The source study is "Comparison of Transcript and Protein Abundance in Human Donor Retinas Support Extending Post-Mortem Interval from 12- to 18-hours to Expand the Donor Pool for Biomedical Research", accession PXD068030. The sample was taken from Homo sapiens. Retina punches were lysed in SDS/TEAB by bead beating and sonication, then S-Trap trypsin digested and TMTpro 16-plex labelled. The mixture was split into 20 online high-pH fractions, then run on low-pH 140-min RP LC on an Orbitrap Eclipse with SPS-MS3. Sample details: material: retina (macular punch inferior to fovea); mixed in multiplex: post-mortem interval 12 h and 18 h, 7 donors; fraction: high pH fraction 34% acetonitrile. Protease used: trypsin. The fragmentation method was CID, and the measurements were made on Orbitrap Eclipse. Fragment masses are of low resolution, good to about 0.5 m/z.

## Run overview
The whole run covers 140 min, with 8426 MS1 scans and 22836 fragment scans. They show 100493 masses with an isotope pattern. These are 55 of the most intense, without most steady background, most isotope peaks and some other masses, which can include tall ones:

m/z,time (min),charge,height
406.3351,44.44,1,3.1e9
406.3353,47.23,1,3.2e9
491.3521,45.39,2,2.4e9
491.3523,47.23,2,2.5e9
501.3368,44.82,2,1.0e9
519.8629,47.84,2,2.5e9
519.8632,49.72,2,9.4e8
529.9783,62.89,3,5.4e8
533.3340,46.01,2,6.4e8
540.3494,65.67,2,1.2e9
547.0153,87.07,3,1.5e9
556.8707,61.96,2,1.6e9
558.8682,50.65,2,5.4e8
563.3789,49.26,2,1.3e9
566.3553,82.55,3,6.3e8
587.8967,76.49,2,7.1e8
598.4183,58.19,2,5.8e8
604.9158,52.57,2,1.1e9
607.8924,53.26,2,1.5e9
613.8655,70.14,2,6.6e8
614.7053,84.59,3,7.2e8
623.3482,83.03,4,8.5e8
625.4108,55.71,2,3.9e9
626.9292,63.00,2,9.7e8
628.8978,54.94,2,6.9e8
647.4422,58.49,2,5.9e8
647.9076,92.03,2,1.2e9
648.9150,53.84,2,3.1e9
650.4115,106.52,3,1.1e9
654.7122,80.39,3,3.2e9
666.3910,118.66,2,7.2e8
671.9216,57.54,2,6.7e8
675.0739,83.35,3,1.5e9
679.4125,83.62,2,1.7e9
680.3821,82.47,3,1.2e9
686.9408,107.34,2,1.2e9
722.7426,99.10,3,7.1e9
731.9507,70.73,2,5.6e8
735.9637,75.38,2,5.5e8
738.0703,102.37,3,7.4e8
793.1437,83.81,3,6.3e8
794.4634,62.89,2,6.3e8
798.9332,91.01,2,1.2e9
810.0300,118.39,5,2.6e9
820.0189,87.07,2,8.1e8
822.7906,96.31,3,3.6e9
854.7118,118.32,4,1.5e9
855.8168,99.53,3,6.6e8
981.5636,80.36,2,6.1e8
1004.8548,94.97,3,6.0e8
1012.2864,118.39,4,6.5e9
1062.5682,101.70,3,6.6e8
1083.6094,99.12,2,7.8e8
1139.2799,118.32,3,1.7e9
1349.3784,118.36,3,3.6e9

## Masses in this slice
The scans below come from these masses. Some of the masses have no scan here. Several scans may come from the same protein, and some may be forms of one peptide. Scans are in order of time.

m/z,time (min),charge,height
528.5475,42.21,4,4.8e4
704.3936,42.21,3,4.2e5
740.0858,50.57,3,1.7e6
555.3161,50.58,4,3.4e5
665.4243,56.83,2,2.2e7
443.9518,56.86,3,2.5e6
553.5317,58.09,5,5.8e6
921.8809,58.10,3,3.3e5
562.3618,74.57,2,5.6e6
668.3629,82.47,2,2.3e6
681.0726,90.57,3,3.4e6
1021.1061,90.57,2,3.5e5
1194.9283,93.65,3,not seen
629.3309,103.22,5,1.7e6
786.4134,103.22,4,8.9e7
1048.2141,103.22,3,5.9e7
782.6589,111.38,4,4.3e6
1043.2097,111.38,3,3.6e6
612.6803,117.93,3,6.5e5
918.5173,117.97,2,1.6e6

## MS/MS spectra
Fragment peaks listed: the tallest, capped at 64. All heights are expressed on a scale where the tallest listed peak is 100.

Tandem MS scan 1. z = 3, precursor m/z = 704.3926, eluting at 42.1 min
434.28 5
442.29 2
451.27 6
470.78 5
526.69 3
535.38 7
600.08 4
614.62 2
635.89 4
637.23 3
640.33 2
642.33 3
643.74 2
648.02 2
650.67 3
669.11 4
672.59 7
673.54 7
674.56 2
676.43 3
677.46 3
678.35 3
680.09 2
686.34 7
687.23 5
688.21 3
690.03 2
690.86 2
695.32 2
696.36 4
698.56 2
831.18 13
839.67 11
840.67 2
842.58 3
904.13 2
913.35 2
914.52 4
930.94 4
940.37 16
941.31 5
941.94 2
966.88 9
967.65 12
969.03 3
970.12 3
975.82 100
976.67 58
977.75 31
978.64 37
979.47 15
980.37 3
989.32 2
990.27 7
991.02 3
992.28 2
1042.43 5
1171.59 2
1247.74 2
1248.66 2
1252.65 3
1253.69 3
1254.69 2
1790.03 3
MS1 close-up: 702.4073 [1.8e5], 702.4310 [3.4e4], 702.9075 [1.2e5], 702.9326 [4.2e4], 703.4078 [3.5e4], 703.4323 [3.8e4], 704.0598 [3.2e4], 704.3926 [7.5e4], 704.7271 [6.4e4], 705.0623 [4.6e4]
Assignment: [TMTpro]-ETC[Carbamidomethyl]FAEEGK[TMTpro]K[TMTpro]
P(correct): 90%
Also possible: none close
Labelled peaks:
434.28 5 unknown
442.29 2 y2++
451.27 6 y1+
470.78 5 y3++
526.69 3 unknown
535.38 7 unknown
600.08 4 y5++
614.62 2 unknown
635.89 4 unknown
637.23 3 unknown
640.33 2 unknown
642.33 3 unknown
643.74 2 unknown
648.02 2 unknown
650.67 3 unknown
669.11 4 unknown
672.59 7 unknown
673.54 7 unknown
674.56 2 unknown
676.43 3 unknown
677.46 3 unknown
678.35 3 unknown
680.09 2 unknown
686.34 7 unknown
687.23 5 unknown
688.21 3 unknown
690.03 2 unknown
690.86 2 unknown
695.32 2 b3+
696.36 4 unknown
698.56 2 unknown
831.18 13 b9++
839.67 11 y9++
840.67 2 unknown
842.58 3 unknown
904.13 2 unknown
913.35 2 b5+
914.52 4 unknown
930.94 4 unknown
940.37 16 y3+
941.31 5 y3+ isotope
941.94 2 unknown
966.88 9 unknown
967.65 12 unknown
969.03 3 unknown
970.12 3 unknown
975.82 100 unknown
976.67 58 unknown
977.75 31 unknown
978.64 37 unknown
979.47 15 unknown
980.37 3 unknown
989.32 2 unknown
990.27 7 unknown
991.02 3 unknown
992.28 2 unknown
1042.43 5 b6+
1171.59 2 b7+
1247.74 2 unknown
1248.66 2 unknown
1252.65 3 unknown
1253.69 3 unknown
1254.69 2 unknown
1790.03 3 unknown

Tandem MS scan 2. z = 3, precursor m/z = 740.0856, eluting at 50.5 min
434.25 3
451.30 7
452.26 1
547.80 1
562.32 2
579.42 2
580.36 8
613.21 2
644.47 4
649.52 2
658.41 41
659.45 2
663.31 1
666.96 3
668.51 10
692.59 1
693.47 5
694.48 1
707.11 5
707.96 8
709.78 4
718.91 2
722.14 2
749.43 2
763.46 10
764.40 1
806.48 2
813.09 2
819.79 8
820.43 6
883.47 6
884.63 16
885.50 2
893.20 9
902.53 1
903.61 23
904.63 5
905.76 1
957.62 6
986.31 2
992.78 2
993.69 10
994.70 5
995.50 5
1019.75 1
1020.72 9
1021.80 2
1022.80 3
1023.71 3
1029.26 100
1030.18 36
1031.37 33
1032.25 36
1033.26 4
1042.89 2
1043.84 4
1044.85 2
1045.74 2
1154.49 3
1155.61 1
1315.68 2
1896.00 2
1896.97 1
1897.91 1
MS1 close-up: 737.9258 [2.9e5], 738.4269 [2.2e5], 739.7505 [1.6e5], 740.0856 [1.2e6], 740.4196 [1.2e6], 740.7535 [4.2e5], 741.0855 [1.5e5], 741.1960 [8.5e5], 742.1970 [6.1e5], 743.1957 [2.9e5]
Assignment: [TMTpro]-EC[Carbamidomethyl]C[Carbamidomethyl]EK[TMTpro]PLLEK[TMTpro]
P(correct): 99%
Also possible: none close
Labelled peaks:
434.25 3 b1+
451.30 7 y1+
452.26 1 y1+ isotope
547.80 1 unknown
562.32 2 unknown
579.42 2 unknown
580.36 8 y2+
613.21 2 unknown
644.47 4 unknown
649.52 2 unknown
658.41 41 b5++
659.45 2 unknown
663.31 1 unknown
666.96 3 unknown
668.51 10 y6++
692.59 1 unknown
693.47 5 y3+
694.48 1 y3+ isotope
707.11 5 b6++
707.96 8 unknown
709.78 4 unknown
718.91 2 unknown
722.14 2 unknown
749.43 2 unknown
763.46 10 b7++
764.40 1 unknown
806.48 2 y4+
813.09 2 unknown
819.79 8 b8++
820.43 6 unknown
883.47 6 b4+
884.63 16 b9++
885.50 2 unknown
893.20 9 y9++
902.53 1 unknown
903.61 23 y5+
904.63 5 y5+ isotope
905.76 1 unknown
957.62 6 unknown
986.31 2 unknown
992.78 2 unknown
993.69 10 unknown
994.70 5 unknown
995.50 5 unknown
1019.75 1 unknown
1020.72 9 unknown
1021.80 2 unknown
1022.80 3 unknown
1023.71 3 unknown
1029.26 100 unknown
1030.18 36 unknown
1031.37 33 unknown
1032.25 36 unknown
1033.26 4 unknown
1042.89 2 unknown
1043.84 4 unknown
1044.85 2 unknown
1045.74 2 unknown
1154.49 3 unknown
1155.61 1 unknown
1315.68 2 b5+
1896.00 2 unknown
1896.97 1 unknown
1897.91 1 unknown

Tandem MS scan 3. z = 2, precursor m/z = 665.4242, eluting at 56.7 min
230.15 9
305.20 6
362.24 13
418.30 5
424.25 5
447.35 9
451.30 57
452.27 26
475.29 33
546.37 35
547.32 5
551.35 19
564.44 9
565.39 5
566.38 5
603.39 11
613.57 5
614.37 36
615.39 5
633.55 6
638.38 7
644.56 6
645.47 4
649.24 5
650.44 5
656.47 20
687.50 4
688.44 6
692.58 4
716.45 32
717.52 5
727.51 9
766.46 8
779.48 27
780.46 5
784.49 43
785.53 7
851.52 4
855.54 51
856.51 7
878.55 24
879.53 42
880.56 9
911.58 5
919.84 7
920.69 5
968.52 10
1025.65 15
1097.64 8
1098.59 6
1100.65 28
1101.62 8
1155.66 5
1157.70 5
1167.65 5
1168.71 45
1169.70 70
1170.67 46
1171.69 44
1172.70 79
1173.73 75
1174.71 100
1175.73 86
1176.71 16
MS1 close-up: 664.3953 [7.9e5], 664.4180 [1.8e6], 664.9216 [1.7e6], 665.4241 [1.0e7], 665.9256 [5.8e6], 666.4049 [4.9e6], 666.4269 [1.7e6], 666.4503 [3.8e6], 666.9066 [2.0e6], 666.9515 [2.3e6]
Assignment: [TMTpro]-GIAGLYK[TMTpro]
P(correct): 99%
Also possible: none close
Labelled peaks:
230.15 9 unknown
305.20 6 unknown
362.24 13 b1+
418.30 5 unknown
424.25 5 unknown
447.35 9 a2+
451.30 57 y1+
452.27 26 unknown
475.29 33 b2+
546.37 35 b3+
547.32 5 b3+ isotope
551.35 19 unknown
564.44 9 unknown
565.39 5 unknown
566.38 5 unknown
603.39 11 b4+
613.57 5 unknown
614.37 36 y2+
615.39 5 y2+ isotope
633.55 6 unknown
638.38 7 unknown
644.56 6 unknown
645.47 4 unknown
649.24 5 unknown
650.44 5 unknown
656.47 20 p-H2O++
687.50 4 unknown
688.44 6 a5+
692.58 4 unknown
716.45 32 b5+
717.52 5 b5+ isotope
727.51 9 y3+
766.46 8 y4-H2O+
779.48 27 unknown
780.46 5 unknown
784.49 43 y4+
785.53 7 y4+ isotope
851.52 4 a6+
855.54 51 y5+
856.51 7 y5+ isotope
878.55 24 unknown
879.53 42 b6+
880.56 9 b6+ isotope
911.58 5 unknown
919.84 7 unknown
920.69 5 unknown
968.52 10 y6+
1025.65 15 unknown
1097.64 8 unknown
1098.59 6 unknown
1100.65 28 unknown
1101.62 8 unknown
1155.66 5 unknown
1157.70 5 unknown
1167.65 5 unknown
1168.71 45 unknown
1169.70 70 unknown
1170.67 46 unknown
1171.69 44 unknown
1172.70 79 unknown
1173.73 75 unknown
1174.71 100 unknown
1175.73 86 unknown
1176.71 16 unknown

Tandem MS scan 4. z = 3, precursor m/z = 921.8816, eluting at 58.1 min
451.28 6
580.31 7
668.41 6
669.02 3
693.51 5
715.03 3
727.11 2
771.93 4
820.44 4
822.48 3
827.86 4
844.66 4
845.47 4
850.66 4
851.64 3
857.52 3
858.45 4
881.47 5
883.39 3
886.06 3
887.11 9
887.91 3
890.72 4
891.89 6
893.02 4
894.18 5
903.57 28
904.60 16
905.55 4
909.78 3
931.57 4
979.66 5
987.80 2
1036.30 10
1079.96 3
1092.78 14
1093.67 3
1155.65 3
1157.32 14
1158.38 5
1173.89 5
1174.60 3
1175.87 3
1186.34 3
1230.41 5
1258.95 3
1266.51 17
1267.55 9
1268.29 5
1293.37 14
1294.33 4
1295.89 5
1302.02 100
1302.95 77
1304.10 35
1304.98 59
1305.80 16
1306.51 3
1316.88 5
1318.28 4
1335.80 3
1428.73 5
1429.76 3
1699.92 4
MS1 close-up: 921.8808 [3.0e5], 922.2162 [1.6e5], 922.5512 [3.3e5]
Against scan 2, the neutral mass is about 545.39 Da heavier. The peaks in common include scan 2's y1+, y2+, y3+, y5+ and y6++. Shifted by that mass, divided by the ion's charge: that scan's b1+ to 979.66 (b3+ here), b4+ to 1428.73 (b6+ here), b7++ to 1036.30 (b9++ here), b8++ to 1092.78 (b10++ here), b9++ to 1157.32 (b11++ here).
Assignment: [TMTpro]-LK[TMTpro]EC[Carbamidomethyl]C[Carbamidomethyl]EK[TMTpro]PLLEK[TMTpro]
P(correct): 99%
Also possible: none close
Labelled peaks:
451.28 6 y1+
580.31 7 y2+
668.41 6 y6++
669.02 3 unknown
693.51 5 y3+
715.03 3 b6++
727.11 2 unknown
771.93 4 unknown
820.44 4 unknown
822.48 3 unknown
827.86 4 unknown
844.66 4 unknown
845.47 4 unknown
850.66 4 b2+
851.64 3 unknown
857.52 3 unknown
858.45 4 unknown
881.47 5 unknown
883.39 3 unknown
886.06 3 unknown
887.11 9 unknown
887.91 3 unknown
890.72 4 unknown
891.89 6 unknown
893.02 4 unknown
894.18 5 unknown
903.57 28 y5+
904.60 16 y5+ isotope
905.55 4 unknown
909.78 3 unknown
931.57 4 unknown
979.66 5 b3+
987.80 2 unknown
1036.30 10 b9++
1079.96 3 unknown
1092.78 14 b10++
1093.67 3 unknown
1155.65 3 unknown
1157.32 14 b11++
1158.38 5 unknown
1173.89 5 y11++
1174.60 3 unknown
1175.87 3 unknown
1186.34 3 unknown
1230.41 5 unknown
1258.95 3 unknown
1266.51 17 unknown
1267.55 9 unknown
1268.29 5 unknown
1293.37 14 unknown
1294.33 4 unknown
1295.89 5 unknown
1302.02 100 unknown
1302.95 77 unknown
1304.10 35 unknown
1304.98 59 unknown
1305.80 16 unknown
1306.51 3 unknown
1316.88 5 unknown
1318.28 4 unknown
1335.80 3 y6+
1428.73 5 b6+
1429.76 3 b6+ isotope
1699.92 4 unknown

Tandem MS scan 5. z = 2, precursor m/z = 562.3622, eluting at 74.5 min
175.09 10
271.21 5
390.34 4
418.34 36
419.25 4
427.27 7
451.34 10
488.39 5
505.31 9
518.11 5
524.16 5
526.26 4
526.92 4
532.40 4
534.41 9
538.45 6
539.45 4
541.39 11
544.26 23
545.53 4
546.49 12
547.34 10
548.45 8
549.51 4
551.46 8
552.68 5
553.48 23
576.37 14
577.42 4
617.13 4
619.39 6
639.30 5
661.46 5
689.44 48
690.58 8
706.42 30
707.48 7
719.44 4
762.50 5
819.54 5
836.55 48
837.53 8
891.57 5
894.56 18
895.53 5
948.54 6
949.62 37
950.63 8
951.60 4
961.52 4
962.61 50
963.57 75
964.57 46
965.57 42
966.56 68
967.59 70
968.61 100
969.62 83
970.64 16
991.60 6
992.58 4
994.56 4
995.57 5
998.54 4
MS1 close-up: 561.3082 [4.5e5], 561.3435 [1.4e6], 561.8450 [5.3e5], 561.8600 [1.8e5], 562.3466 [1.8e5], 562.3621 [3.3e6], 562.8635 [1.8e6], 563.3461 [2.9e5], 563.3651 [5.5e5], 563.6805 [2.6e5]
Assignment: [TMTpro]-LSAIFLR
P(correct): 99%
Also possible: none close
Labelled peaks:
175.09 10 y1+
271.21 5 y2-NH3+
390.34 4 a1+
418.34 36 b1+
419.25 4 b1+ isotope
427.27 7 unknown
451.34 10 unknown
488.39 5 unknown
505.31 9 b2+
518.11 5 unknown
524.16 5 unknown
526.26 4 unknown
526.92 4 unknown
532.40 4 unknown
534.41 9 unknown
538.45 6 unknown
539.45 4 unknown
541.39 11 unknown
544.26 23 unknown
545.53 4 unknown
546.49 12 unknown
547.34 10 unknown
548.45 8 unknown
549.51 4 unknown
551.46 8 unknown
552.68 5 unknown
553.48 23 p-H2O++
576.37 14 b3+
577.42 4 b3+ isotope
617.13 4 unknown
619.39 6 y5+
639.30 5 unknown
661.46 5 a4+
689.44 48 b4+
690.58 8 b4+ isotope
706.42 30 y6+
707.48 7 y6+ isotope
719.44 4 unknown
762.50 5 unknown
819.54 5 unknown
836.55 48 b5+
837.53 8 b5+ isotope
891.57 5 unknown
894.56 18 unknown
895.53 5 unknown
948.54 6 unknown
949.62 37 b6+
950.63 8 b6+ isotope
951.60 4 unknown
961.52 4 unknown
962.61 50 unknown
963.57 75 unknown
964.57 46 unknown
965.57 42 unknown
966.56 68 unknown
967.59 70 unknown
968.61 100 unknown
969.62 83 unknown
970.64 16 unknown
991.60 6 unknown
992.58 4 unknown
994.56 4 unknown
995.57 5 unknown
998.54 4 unknown

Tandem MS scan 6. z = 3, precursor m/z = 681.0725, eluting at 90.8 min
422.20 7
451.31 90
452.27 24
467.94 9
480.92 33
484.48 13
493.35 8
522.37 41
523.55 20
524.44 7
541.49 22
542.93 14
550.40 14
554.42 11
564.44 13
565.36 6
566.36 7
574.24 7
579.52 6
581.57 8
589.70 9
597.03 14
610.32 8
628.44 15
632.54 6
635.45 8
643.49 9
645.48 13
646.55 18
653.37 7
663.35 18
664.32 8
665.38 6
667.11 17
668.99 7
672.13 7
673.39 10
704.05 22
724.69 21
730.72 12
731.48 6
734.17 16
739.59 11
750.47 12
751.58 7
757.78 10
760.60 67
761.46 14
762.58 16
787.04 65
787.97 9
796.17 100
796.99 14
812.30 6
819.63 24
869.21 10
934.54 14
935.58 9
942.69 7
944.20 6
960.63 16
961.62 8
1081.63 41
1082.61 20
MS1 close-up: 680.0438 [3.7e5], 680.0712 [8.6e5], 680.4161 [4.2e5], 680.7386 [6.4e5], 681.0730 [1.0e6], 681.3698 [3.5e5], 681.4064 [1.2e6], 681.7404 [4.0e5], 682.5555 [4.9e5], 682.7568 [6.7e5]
Assignment: [TMTpro]-IGVTC[Carbamidomethyl]VFPIDLAK[TMTpro]
P(correct): 99%
Also possible: none close
Labelled peaks:
422.20 7 unknown
451.31 90 y1+
452.27 24 y1+ isotope
467.94 9 b6++
480.92 33 y6++
484.48 13 unknown
493.35 8 unknown
522.37 41 y2+
523.55 20 unknown
524.44 7 unknown
541.49 22 b7++
542.93 14 unknown
550.40 14 unknown
554.42 11 y7++
564.44 13 unknown
565.36 6 unknown
566.36 7 unknown
574.24 7 unknown
579.52 6 unknown
581.57 8 unknown
589.70 9 unknown
597.03 14 unknown
610.32 8 unknown
628.44 15 unknown
632.54 6 unknown
635.45 8 y3+
643.49 9 unknown
645.48 13 unknown
646.55 18 b9++
653.37 7 unknown
663.35 18 unknown
664.32 8 unknown
665.38 6 unknown
667.11 17 unknown
668.99 7 unknown
672.13 7 unknown
673.39 10 unknown
704.05 22 b10++
724.69 21 unknown
730.72 12 unknown
731.48 6 unknown
734.17 16 unknown
739.59 11 unknown
750.47 12 y4+
751.58 7 unknown
757.78 10 unknown
760.60 67 b11++
761.46 14 unknown
762.58 16 unknown
787.04 65 b12-H2O++
787.97 9 unknown
796.17 100 b12++
796.99 14 unknown
812.30 6 unknown
819.63 24 unknown
869.21 10 unknown
934.54 14 b6+
935.58 9 b6+ isotope
942.69 7 y6-H2O+
944.20 6 unknown
960.63 16 y6+
961.62 8 y6+ isotope
1081.63 41 b7+
1082.61 20 b7+ isotope

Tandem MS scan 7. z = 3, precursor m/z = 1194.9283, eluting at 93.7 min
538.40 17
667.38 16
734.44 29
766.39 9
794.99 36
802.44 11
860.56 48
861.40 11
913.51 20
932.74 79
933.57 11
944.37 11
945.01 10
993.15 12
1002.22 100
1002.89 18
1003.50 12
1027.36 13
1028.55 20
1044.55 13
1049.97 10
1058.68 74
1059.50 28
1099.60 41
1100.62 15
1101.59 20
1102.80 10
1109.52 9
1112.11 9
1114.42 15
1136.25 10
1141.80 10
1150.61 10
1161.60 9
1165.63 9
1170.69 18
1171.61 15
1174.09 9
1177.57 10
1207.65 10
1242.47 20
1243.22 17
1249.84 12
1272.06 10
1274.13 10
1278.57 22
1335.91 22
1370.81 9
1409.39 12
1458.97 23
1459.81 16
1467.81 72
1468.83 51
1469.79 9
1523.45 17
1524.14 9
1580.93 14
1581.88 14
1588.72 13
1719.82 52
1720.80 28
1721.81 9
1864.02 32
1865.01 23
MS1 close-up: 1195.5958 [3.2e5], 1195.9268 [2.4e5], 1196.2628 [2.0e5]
Assignment: [TMTpro]-SHC[Carbamidomethyl]IAEVENDEMPADLPSLAADFVESK[TMTpro]
P(correct): 99%
Also possible: none close
Labelled peaks:
538.40 17 y2+
667.38 16 y3+
734.44 29 y11++
766.39 9 y4+
794.99 36 b11++
802.44 11 b4+
860.56 48 b12++
861.40 11 unknown
913.51 20 y5+
932.74 79 y15++
933.57 11 unknown
944.37 11 b14++
945.01 10 unknown
993.15 12 b15-H2O++
1002.22 100 b15++
1002.89 18 unknown
1003.50 12 unknown
1027.36 13 unknown
1028.55 20 y6+
1044.55 13 unknown
1049.97 10 b16-NH3++ or b16-H2O++
1058.68 74 b16++
1059.50 28 unknown
1099.60 41 y7+
1100.62 15 y7+ isotope
1101.59 20 b7+
1102.80 10 unknown
1109.52 9 unknown
1112.11 9 unknown
1114.42 15 unknown
1136.25 10 unknown
1141.80 10 unknown
1150.61 10 b18++
1161.60 9 unknown
1165.63 9 unknown
1170.69 18 y8+
1171.61 15 y8+ isotope
1174.09 9 unknown
1177.57 10 y19++
1207.65 10 unknown
1242.47 20 b20++
1243.22 17 unknown
1249.84 12 unknown
1272.06 10 unknown
1274.13 10 unknown
1278.57 22 b21++
1335.91 22 b22++
1370.81 9 y10+
1409.39 12 b23++
1458.97 23 b24++
1459.81 16 unknown
1467.81 72 y11+
1468.83 51 y11+ isotope
1469.79 9 unknown
1523.45 17 b25++
1524.14 9 unknown
1580.93 14 y12+
1581.88 14 y12+ isotope
1588.72 13 b11+
1719.82 52 b12+
1720.80 28 b12+ isotope
1721.81 9 unknown
1864.02 32 y15+
1865.01 23 y15+ isotope

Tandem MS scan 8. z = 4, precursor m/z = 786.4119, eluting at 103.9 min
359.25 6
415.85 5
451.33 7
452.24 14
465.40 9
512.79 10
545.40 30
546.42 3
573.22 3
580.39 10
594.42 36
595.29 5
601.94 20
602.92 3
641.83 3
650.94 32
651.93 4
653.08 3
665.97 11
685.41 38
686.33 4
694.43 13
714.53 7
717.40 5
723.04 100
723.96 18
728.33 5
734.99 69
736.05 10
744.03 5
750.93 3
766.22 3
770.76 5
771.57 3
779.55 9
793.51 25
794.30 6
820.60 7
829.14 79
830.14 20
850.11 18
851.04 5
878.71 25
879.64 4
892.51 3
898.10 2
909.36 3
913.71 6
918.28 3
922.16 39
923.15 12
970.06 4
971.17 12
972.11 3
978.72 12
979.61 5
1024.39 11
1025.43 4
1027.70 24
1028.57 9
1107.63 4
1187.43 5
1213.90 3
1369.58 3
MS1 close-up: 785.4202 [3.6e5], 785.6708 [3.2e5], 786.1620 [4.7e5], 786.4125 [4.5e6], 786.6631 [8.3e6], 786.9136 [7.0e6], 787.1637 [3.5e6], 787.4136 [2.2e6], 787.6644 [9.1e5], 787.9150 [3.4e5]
Assignment: [TMTpro]-M[Oxidation]PC[Carbamidomethyl]AEDYLSVVLNQLC[Carbamidomethyl]VLHEK[TMTpro]
P(correct): 99%
Also possible: none close
Labelled peaks:
359.25 6 y3++
415.85 5 y4++
451.33 7 y1+
452.24 14 b1+
465.40 9 y5++
512.79 10 b6++
545.40 30 y6++
546.42 3 unknown
573.22 3 unknown
580.39 10 y2+
594.42 36 b7++
595.29 5 unknown
601.94 20 y7++
602.92 3 unknown
641.83 3 unknown
650.94 32 b8++
651.93 4 unknown
653.08 3 unknown
665.97 11 y8++
685.41 38 unknown
686.33 4 unknown
694.43 13 b9++
714.53 7 unknown
717.40 5 y3+
723.04 100 y9++
723.96 18 unknown
728.33 5 unknown
734.99 69 b10-H2O++
736.05 10 unknown
744.03 5 b10++
750.93 3 unknown
766.22 3 unknown
770.76 5 unknown
771.57 3 unknown
779.55 9 y10++
793.51 25 b11++
794.30 6 unknown
820.60 7 unknown
829.14 79 y11++
830.14 20 unknown
850.11 18 b12++
851.04 5 unknown
878.71 25 y12++
879.64 4 unknown
892.51 3 unknown
898.10 2 unknown
909.36 3 b5+
913.71 6 unknown
918.28 3 unknown
922.16 39 y13++
923.15 12 unknown
970.06 4 unknown
971.17 12 b14++
972.11 3 unknown
978.72 12 y14++
979.61 5 unknown
1024.39 11 b6+
1025.43 4 b6+ isotope
1027.70 24 b15++
1028.57 9 unknown
1107.63 4 b16++
1187.43 5 b7+
1213.90 3 unknown
1369.58 3 b9-H2O+

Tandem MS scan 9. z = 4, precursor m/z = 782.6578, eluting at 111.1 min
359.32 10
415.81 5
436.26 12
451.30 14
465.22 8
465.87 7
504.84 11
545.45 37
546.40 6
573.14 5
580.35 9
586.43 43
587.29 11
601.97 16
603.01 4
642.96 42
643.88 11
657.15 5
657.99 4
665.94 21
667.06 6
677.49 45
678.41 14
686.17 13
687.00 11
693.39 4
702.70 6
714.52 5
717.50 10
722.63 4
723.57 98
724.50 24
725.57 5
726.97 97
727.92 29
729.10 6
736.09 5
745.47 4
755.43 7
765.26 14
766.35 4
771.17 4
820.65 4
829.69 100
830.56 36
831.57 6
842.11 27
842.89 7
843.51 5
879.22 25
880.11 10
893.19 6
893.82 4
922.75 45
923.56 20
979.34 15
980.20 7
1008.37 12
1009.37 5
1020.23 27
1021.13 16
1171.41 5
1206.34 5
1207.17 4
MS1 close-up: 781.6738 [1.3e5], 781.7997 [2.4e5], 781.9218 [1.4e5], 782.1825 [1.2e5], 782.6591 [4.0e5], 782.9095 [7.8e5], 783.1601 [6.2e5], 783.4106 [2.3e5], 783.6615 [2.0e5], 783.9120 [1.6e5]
Against scan 8, this peptide measures about 15.02 Da lighter. Shared peaks include that scan's y1+, y2+, y3+, y3++, y4++, y6++, y7++ and y8++. Shifted by that mass, divided by the ion's charge: that scan's b6++ to 504.84, b10++ to 736.09, b12++ to 842.11, b15++ to 1020.23.
Assignment: [TMTpro]-MPC[Carbamidomethyl]AEDYLSVVLN[Deamidated]QLC[Carbamidomethyl]VLHEK[TMTpro]
P(correct): 90%
Also possible: [TMTpro]-MPC[Carbamidomethyl]AEDYLSVVLNQ[Deamidated]LC[Carbamidomethyl]VLHEK[TMTpro] [10%]
Labelled peaks for the leading candidate:
359.32 10 y3++
415.81 5 y4++
436.26 12 b1+
451.30 14 y1+
465.22 8 unknown
465.87 7 unknown
504.84 11 b6++
545.45 37 y6++
546.40 6 unknown
573.14 5 unknown
580.35 9 y2+
586.43 43 y12+++ or b7++
587.29 11 unknown
601.97 16 y7++
603.01 4 unknown
642.96 42 unknown
643.88 11 unknown
657.15 5 unknown
657.99 4 unknown
665.94 21 y8++
667.06 6 unknown
677.49 45 unknown
678.41 14 unknown
686.17 13 unknown
687.00 11 unknown
693.39 4 b3+
702.70 6 unknown
714.52 5 unknown
717.50 10 y3+
722.63 4 unknown
723.57 98 y9++
724.50 24 unknown
725.57 5 unknown
726.97 97 b10-H2O++
727.92 29 unknown
729.10 6 unknown
736.09 5 b10++
745.47 4 unknown
755.43 7 unknown
765.26 14 unknown
766.35 4 unknown
771.17 4 unknown
820.65 4 unknown
829.69 100 y11++
830.56 36 unknown
831.57 6 unknown
842.11 27 b12++
842.89 7 unknown
843.51 5 unknown
879.22 25 y12++
880.11 10 unknown
893.19 6 unknown
893.82 4 unknown
922.75 45 y13++
923.56 20 unknown
979.34 15 y14++
980.20 7 unknown
1008.37 12 b6+
1009.37 5 b6+ isotope
1020.23 27 b15++
1021.13 16 unknown
1171.41 5 b7+
1206.34 5 b18++
1207.17 4 unknown

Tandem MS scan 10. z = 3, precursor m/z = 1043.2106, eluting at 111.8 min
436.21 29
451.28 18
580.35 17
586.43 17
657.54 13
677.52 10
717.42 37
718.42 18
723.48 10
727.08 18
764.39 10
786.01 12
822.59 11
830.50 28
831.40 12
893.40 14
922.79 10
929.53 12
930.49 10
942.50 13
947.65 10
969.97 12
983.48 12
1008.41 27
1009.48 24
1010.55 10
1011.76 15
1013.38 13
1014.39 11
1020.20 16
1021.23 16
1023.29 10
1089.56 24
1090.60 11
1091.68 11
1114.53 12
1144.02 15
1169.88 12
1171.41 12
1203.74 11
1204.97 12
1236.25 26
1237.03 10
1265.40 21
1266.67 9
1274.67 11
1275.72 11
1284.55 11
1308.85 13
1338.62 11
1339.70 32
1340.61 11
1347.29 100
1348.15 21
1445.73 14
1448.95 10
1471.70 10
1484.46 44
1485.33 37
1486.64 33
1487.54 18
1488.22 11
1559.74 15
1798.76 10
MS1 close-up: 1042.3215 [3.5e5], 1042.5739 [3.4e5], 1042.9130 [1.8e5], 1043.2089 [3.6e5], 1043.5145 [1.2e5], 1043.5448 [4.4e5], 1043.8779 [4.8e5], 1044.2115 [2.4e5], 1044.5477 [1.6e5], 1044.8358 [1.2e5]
The same neutral mass as scan 9, at another charge. Recurring here: that scan's b6+, b7+, b15++, y1+, y2+, y3+, y9++ and y13++.
Assignment: [TMTpro]-MPC[Carbamidomethyl]AEDYLSVVLN[Deamidated]QLC[Carbamidomethyl]VLHEK[TMTpro]
P(correct): 65%
Also possible: [TMTpro]-MPC[Carbamidomethyl]AEDYLSVVLNQ[Deamidated]LC[Carbamidomethyl]VLHEK[TMTpro] [20%]; none of these [15%]
Labelled peaks for the leading candidate:
436.21 29 b1+
451.28 18 y1+
580.35 17 y2+
586.43 17 y12+++ or b7++
657.54 13 unknown
677.52 10 unknown
717.42 37 y3+
718.42 18 y3+ isotope
723.48 10 y9++
727.08 18 unknown
764.39 10 b4+
786.01 12 unknown
822.59 11 unknown
830.50 28 y4+
831.40 12 y4+ isotope
893.40 14 b5+
922.79 10 y13++
929.53 12 y5+
930.49 10 unknown
942.50 13 unknown
947.65 10 unknown
969.97 12 y14-H2O++
983.48 12 unknown
1008.41 27 b6+
1009.48 24 unknown
1010.55 10 unknown
1011.76 15 unknown
1013.38 13 unknown
1014.39 11 unknown
1020.20 16 b15++
1021.23 16 unknown
1023.29 10 unknown
1089.56 24 y6+
1090.60 11 y6+ isotope
1091.68 11 unknown
1114.53 12 unknown
1144.02 15 unknown
1169.88 12 unknown
1171.41 12 b7+
1203.74 11 unknown
1204.97 12 unknown
1236.25 26 unknown
1237.03 10 unknown
1265.40 21 unknown
1266.67 9 unknown
1274.67 11 b19++
1275.72 11 unknown
1284.55 11 b8+
1308.85 13 unknown
1338.62 11 unknown
1339.70 32 unknown
1340.61 11 unknown
1347.29 100 unknown
1348.15 21 unknown
1445.73 14 y9+
1448.95 10 unknown
1471.70 10 unknown
1484.46 44 unknown
1485.33 37 unknown
1486.64 33 unknown
1487.54 18 unknown
1488.22 11 unknown
1559.74 15 unknown
1798.76 10 unknown

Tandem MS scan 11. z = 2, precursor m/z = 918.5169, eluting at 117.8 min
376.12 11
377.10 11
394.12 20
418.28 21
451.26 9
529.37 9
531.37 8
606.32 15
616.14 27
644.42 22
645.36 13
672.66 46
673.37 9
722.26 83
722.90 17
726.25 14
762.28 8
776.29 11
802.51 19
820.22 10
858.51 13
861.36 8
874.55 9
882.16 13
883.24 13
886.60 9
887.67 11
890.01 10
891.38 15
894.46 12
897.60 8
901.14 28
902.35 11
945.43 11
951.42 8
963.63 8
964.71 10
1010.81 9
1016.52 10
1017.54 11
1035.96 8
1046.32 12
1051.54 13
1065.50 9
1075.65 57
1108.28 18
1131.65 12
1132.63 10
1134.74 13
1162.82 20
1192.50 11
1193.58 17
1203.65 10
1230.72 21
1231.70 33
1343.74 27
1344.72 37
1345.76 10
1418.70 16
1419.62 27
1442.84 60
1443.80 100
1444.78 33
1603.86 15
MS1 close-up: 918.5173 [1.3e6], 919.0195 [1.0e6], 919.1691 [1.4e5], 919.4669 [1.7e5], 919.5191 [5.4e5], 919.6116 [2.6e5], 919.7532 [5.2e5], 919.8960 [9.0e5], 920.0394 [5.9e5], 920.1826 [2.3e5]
Assignment: [TMTpro]-ILLGPFADVLVC[Carbamidomethyl]NT
P(correct): 99%
Also possible: none close
Labelled peaks:
376.12 11 y3-H2O+
377.10 11 unknown
394.12 20 y3+
418.28 21 b1+
451.26 9 unknown
529.37 9 unknown
531.37 8 b2+
606.32 15 y5+
616.14 27 unknown
644.42 22 b3+
645.36 13 unknown
672.66 46 unknown
673.37 9 a4+
722.26 83 unknown
722.90 17 unknown
726.25 14 unknown
762.28 8 unknown
776.29 11 unknown
802.51 19 unknown
820.22 10 y7+
858.51 13 unknown
861.36 8 unknown
874.55 9 unknown
882.16 13 unknown
883.24 13 unknown
886.60 9 unknown
887.67 11 unknown
890.01 10 unknown
891.38 15 y8+
894.46 12 unknown
897.60 8 unknown
901.14 28 unknown
902.35 11 unknown
945.43 11 unknown
951.42 8 unknown
963.63 8 unknown
964.71 10 unknown
1010.81 9 unknown
1016.52 10 b7+
1017.54 11 unknown
1035.96 8 unknown
1046.32 12 unknown
1051.54 13 unknown
1065.50 9 unknown
1075.65 57 unknown
1108.28 18 unknown
1131.65 12 b8+
1132.63 10 b8+ isotope
1134.74 13 unknown
1162.82 20 unknown
1192.50 11 y11+
1193.58 17 unknown
1203.65 10 unknown
1230.72 21 b9+
1231.70 33 unknown
1343.74 27 b10+
1344.72 37 unknown
1345.76 10 unknown
1418.70 16 y13+
1419.62 27 unknown
1442.84 60 b11+
1443.80 100 unknown
1444.78 33 unknown
1603.86 15 unknown

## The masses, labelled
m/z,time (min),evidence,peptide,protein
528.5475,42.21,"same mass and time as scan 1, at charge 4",[TMTpro]-ETC[Carbamidomethyl]FAEEGK[TMTpro]K[TMTpro],ALB
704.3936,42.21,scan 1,[TMTpro]-ETC[Carbamidomethyl]FAEEGK[TMTpro]K[TMTpro],ALB
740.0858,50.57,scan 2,[TMTpro]-EC[Carbamidomethyl]C[Carbamidomethyl]EK[TMTpro]PLLEK[TMTpro],ALB
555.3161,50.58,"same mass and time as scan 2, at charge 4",[TMTpro]-EC[Carbamidomethyl]C[Carbamidomethyl]EK[TMTpro]PLLEK[TMTpro],ALB
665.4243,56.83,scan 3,[TMTpro]-GIAGLYK[TMTpro],SLC25A22
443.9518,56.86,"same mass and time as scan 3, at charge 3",[TMTpro]-GIAGLYK[TMTpro],SLC25A22
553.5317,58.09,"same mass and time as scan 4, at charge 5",[TMTpro]-LK[TMTpro]EC[Carbamidomethyl]C[Carbamidomethyl]EK[TMTpro]PLLEK[TMTpro],ALB
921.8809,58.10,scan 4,[TMTpro]-LK[TMTpro]EC[Carbamidomethyl]C[Carbamidomethyl]EK[TMTpro]PLLEK[TMTpro],ALB
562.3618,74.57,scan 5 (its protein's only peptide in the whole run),[TMTpro]-LSAIFLR,PBRM1 (rests on one peptide)
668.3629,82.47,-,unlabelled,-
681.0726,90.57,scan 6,[TMTpro]-IGVTC[Carbamidomethyl]VFPIDLAK[TMTpro],SLC25A22
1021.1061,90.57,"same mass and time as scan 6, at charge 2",[TMTpro]-IGVTC[Carbamidomethyl]VFPIDLAK[TMTpro],SLC25A22
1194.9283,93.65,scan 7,[TMTpro]-SHC[Carbamidomethyl]IAEVENDEMPADLPSLAADFVESK[TMTpro],ALB
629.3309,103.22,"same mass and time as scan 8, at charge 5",[TMTpro]-M[Oxidation]PC[Carbamidomethyl]AEDYLSVVLNQLC[Carbamidomethyl]VLHEK[TMTpro],ALB
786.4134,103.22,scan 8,[TMTpro]-M[Oxidation]PC[Carbamidomethyl]AEDYLSVVLNQLC[Carbamidomethyl]VLHEK[TMTpro],ALB
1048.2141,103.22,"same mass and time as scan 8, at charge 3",[TMTpro]-M[Oxidation]PC[Carbamidomethyl]AEDYLSVVLNQLC[Carbamidomethyl]VLHEK[TMTpro],ALB
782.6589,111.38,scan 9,[TMTpro]-MPC[Carbamidomethyl]AEDYLSVVLN[Deamidated]QLC[Carbamidomethyl]VLHEK[TMTpro] (site uncertain),ALB
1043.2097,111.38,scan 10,[TMTpro]-MPC[Carbamidomethyl]AEDYLSVVLN[Deamidated]QLC[Carbamidomethyl]VLHEK[TMTpro] (site uncertain),ALB
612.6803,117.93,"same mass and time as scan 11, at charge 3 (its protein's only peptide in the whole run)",[TMTpro]-ILLGPFADVLVC[Carbamidomethyl]NT,POMGNT2 (rests on one peptide)
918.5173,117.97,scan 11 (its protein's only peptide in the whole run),[TMTpro]-ILLGPFADVLVC[Carbamidomethyl]NT,POMGNT2 (rests on one peptide)

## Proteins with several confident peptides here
- Scans 1, 2, 4, 7, 8, 9 and 10: 5 peptides of Albumin (ALB, P02768). These scans cover residues 299-337, 470-490 and 589-598 of its 609 residues.
- Scans 3 and 6: 2 peptides of Mitochondrial glutamate carrier 1 (SLC25A22, Q9H936). These scans cover residues 21-33 and 182-188 of its 323 residues.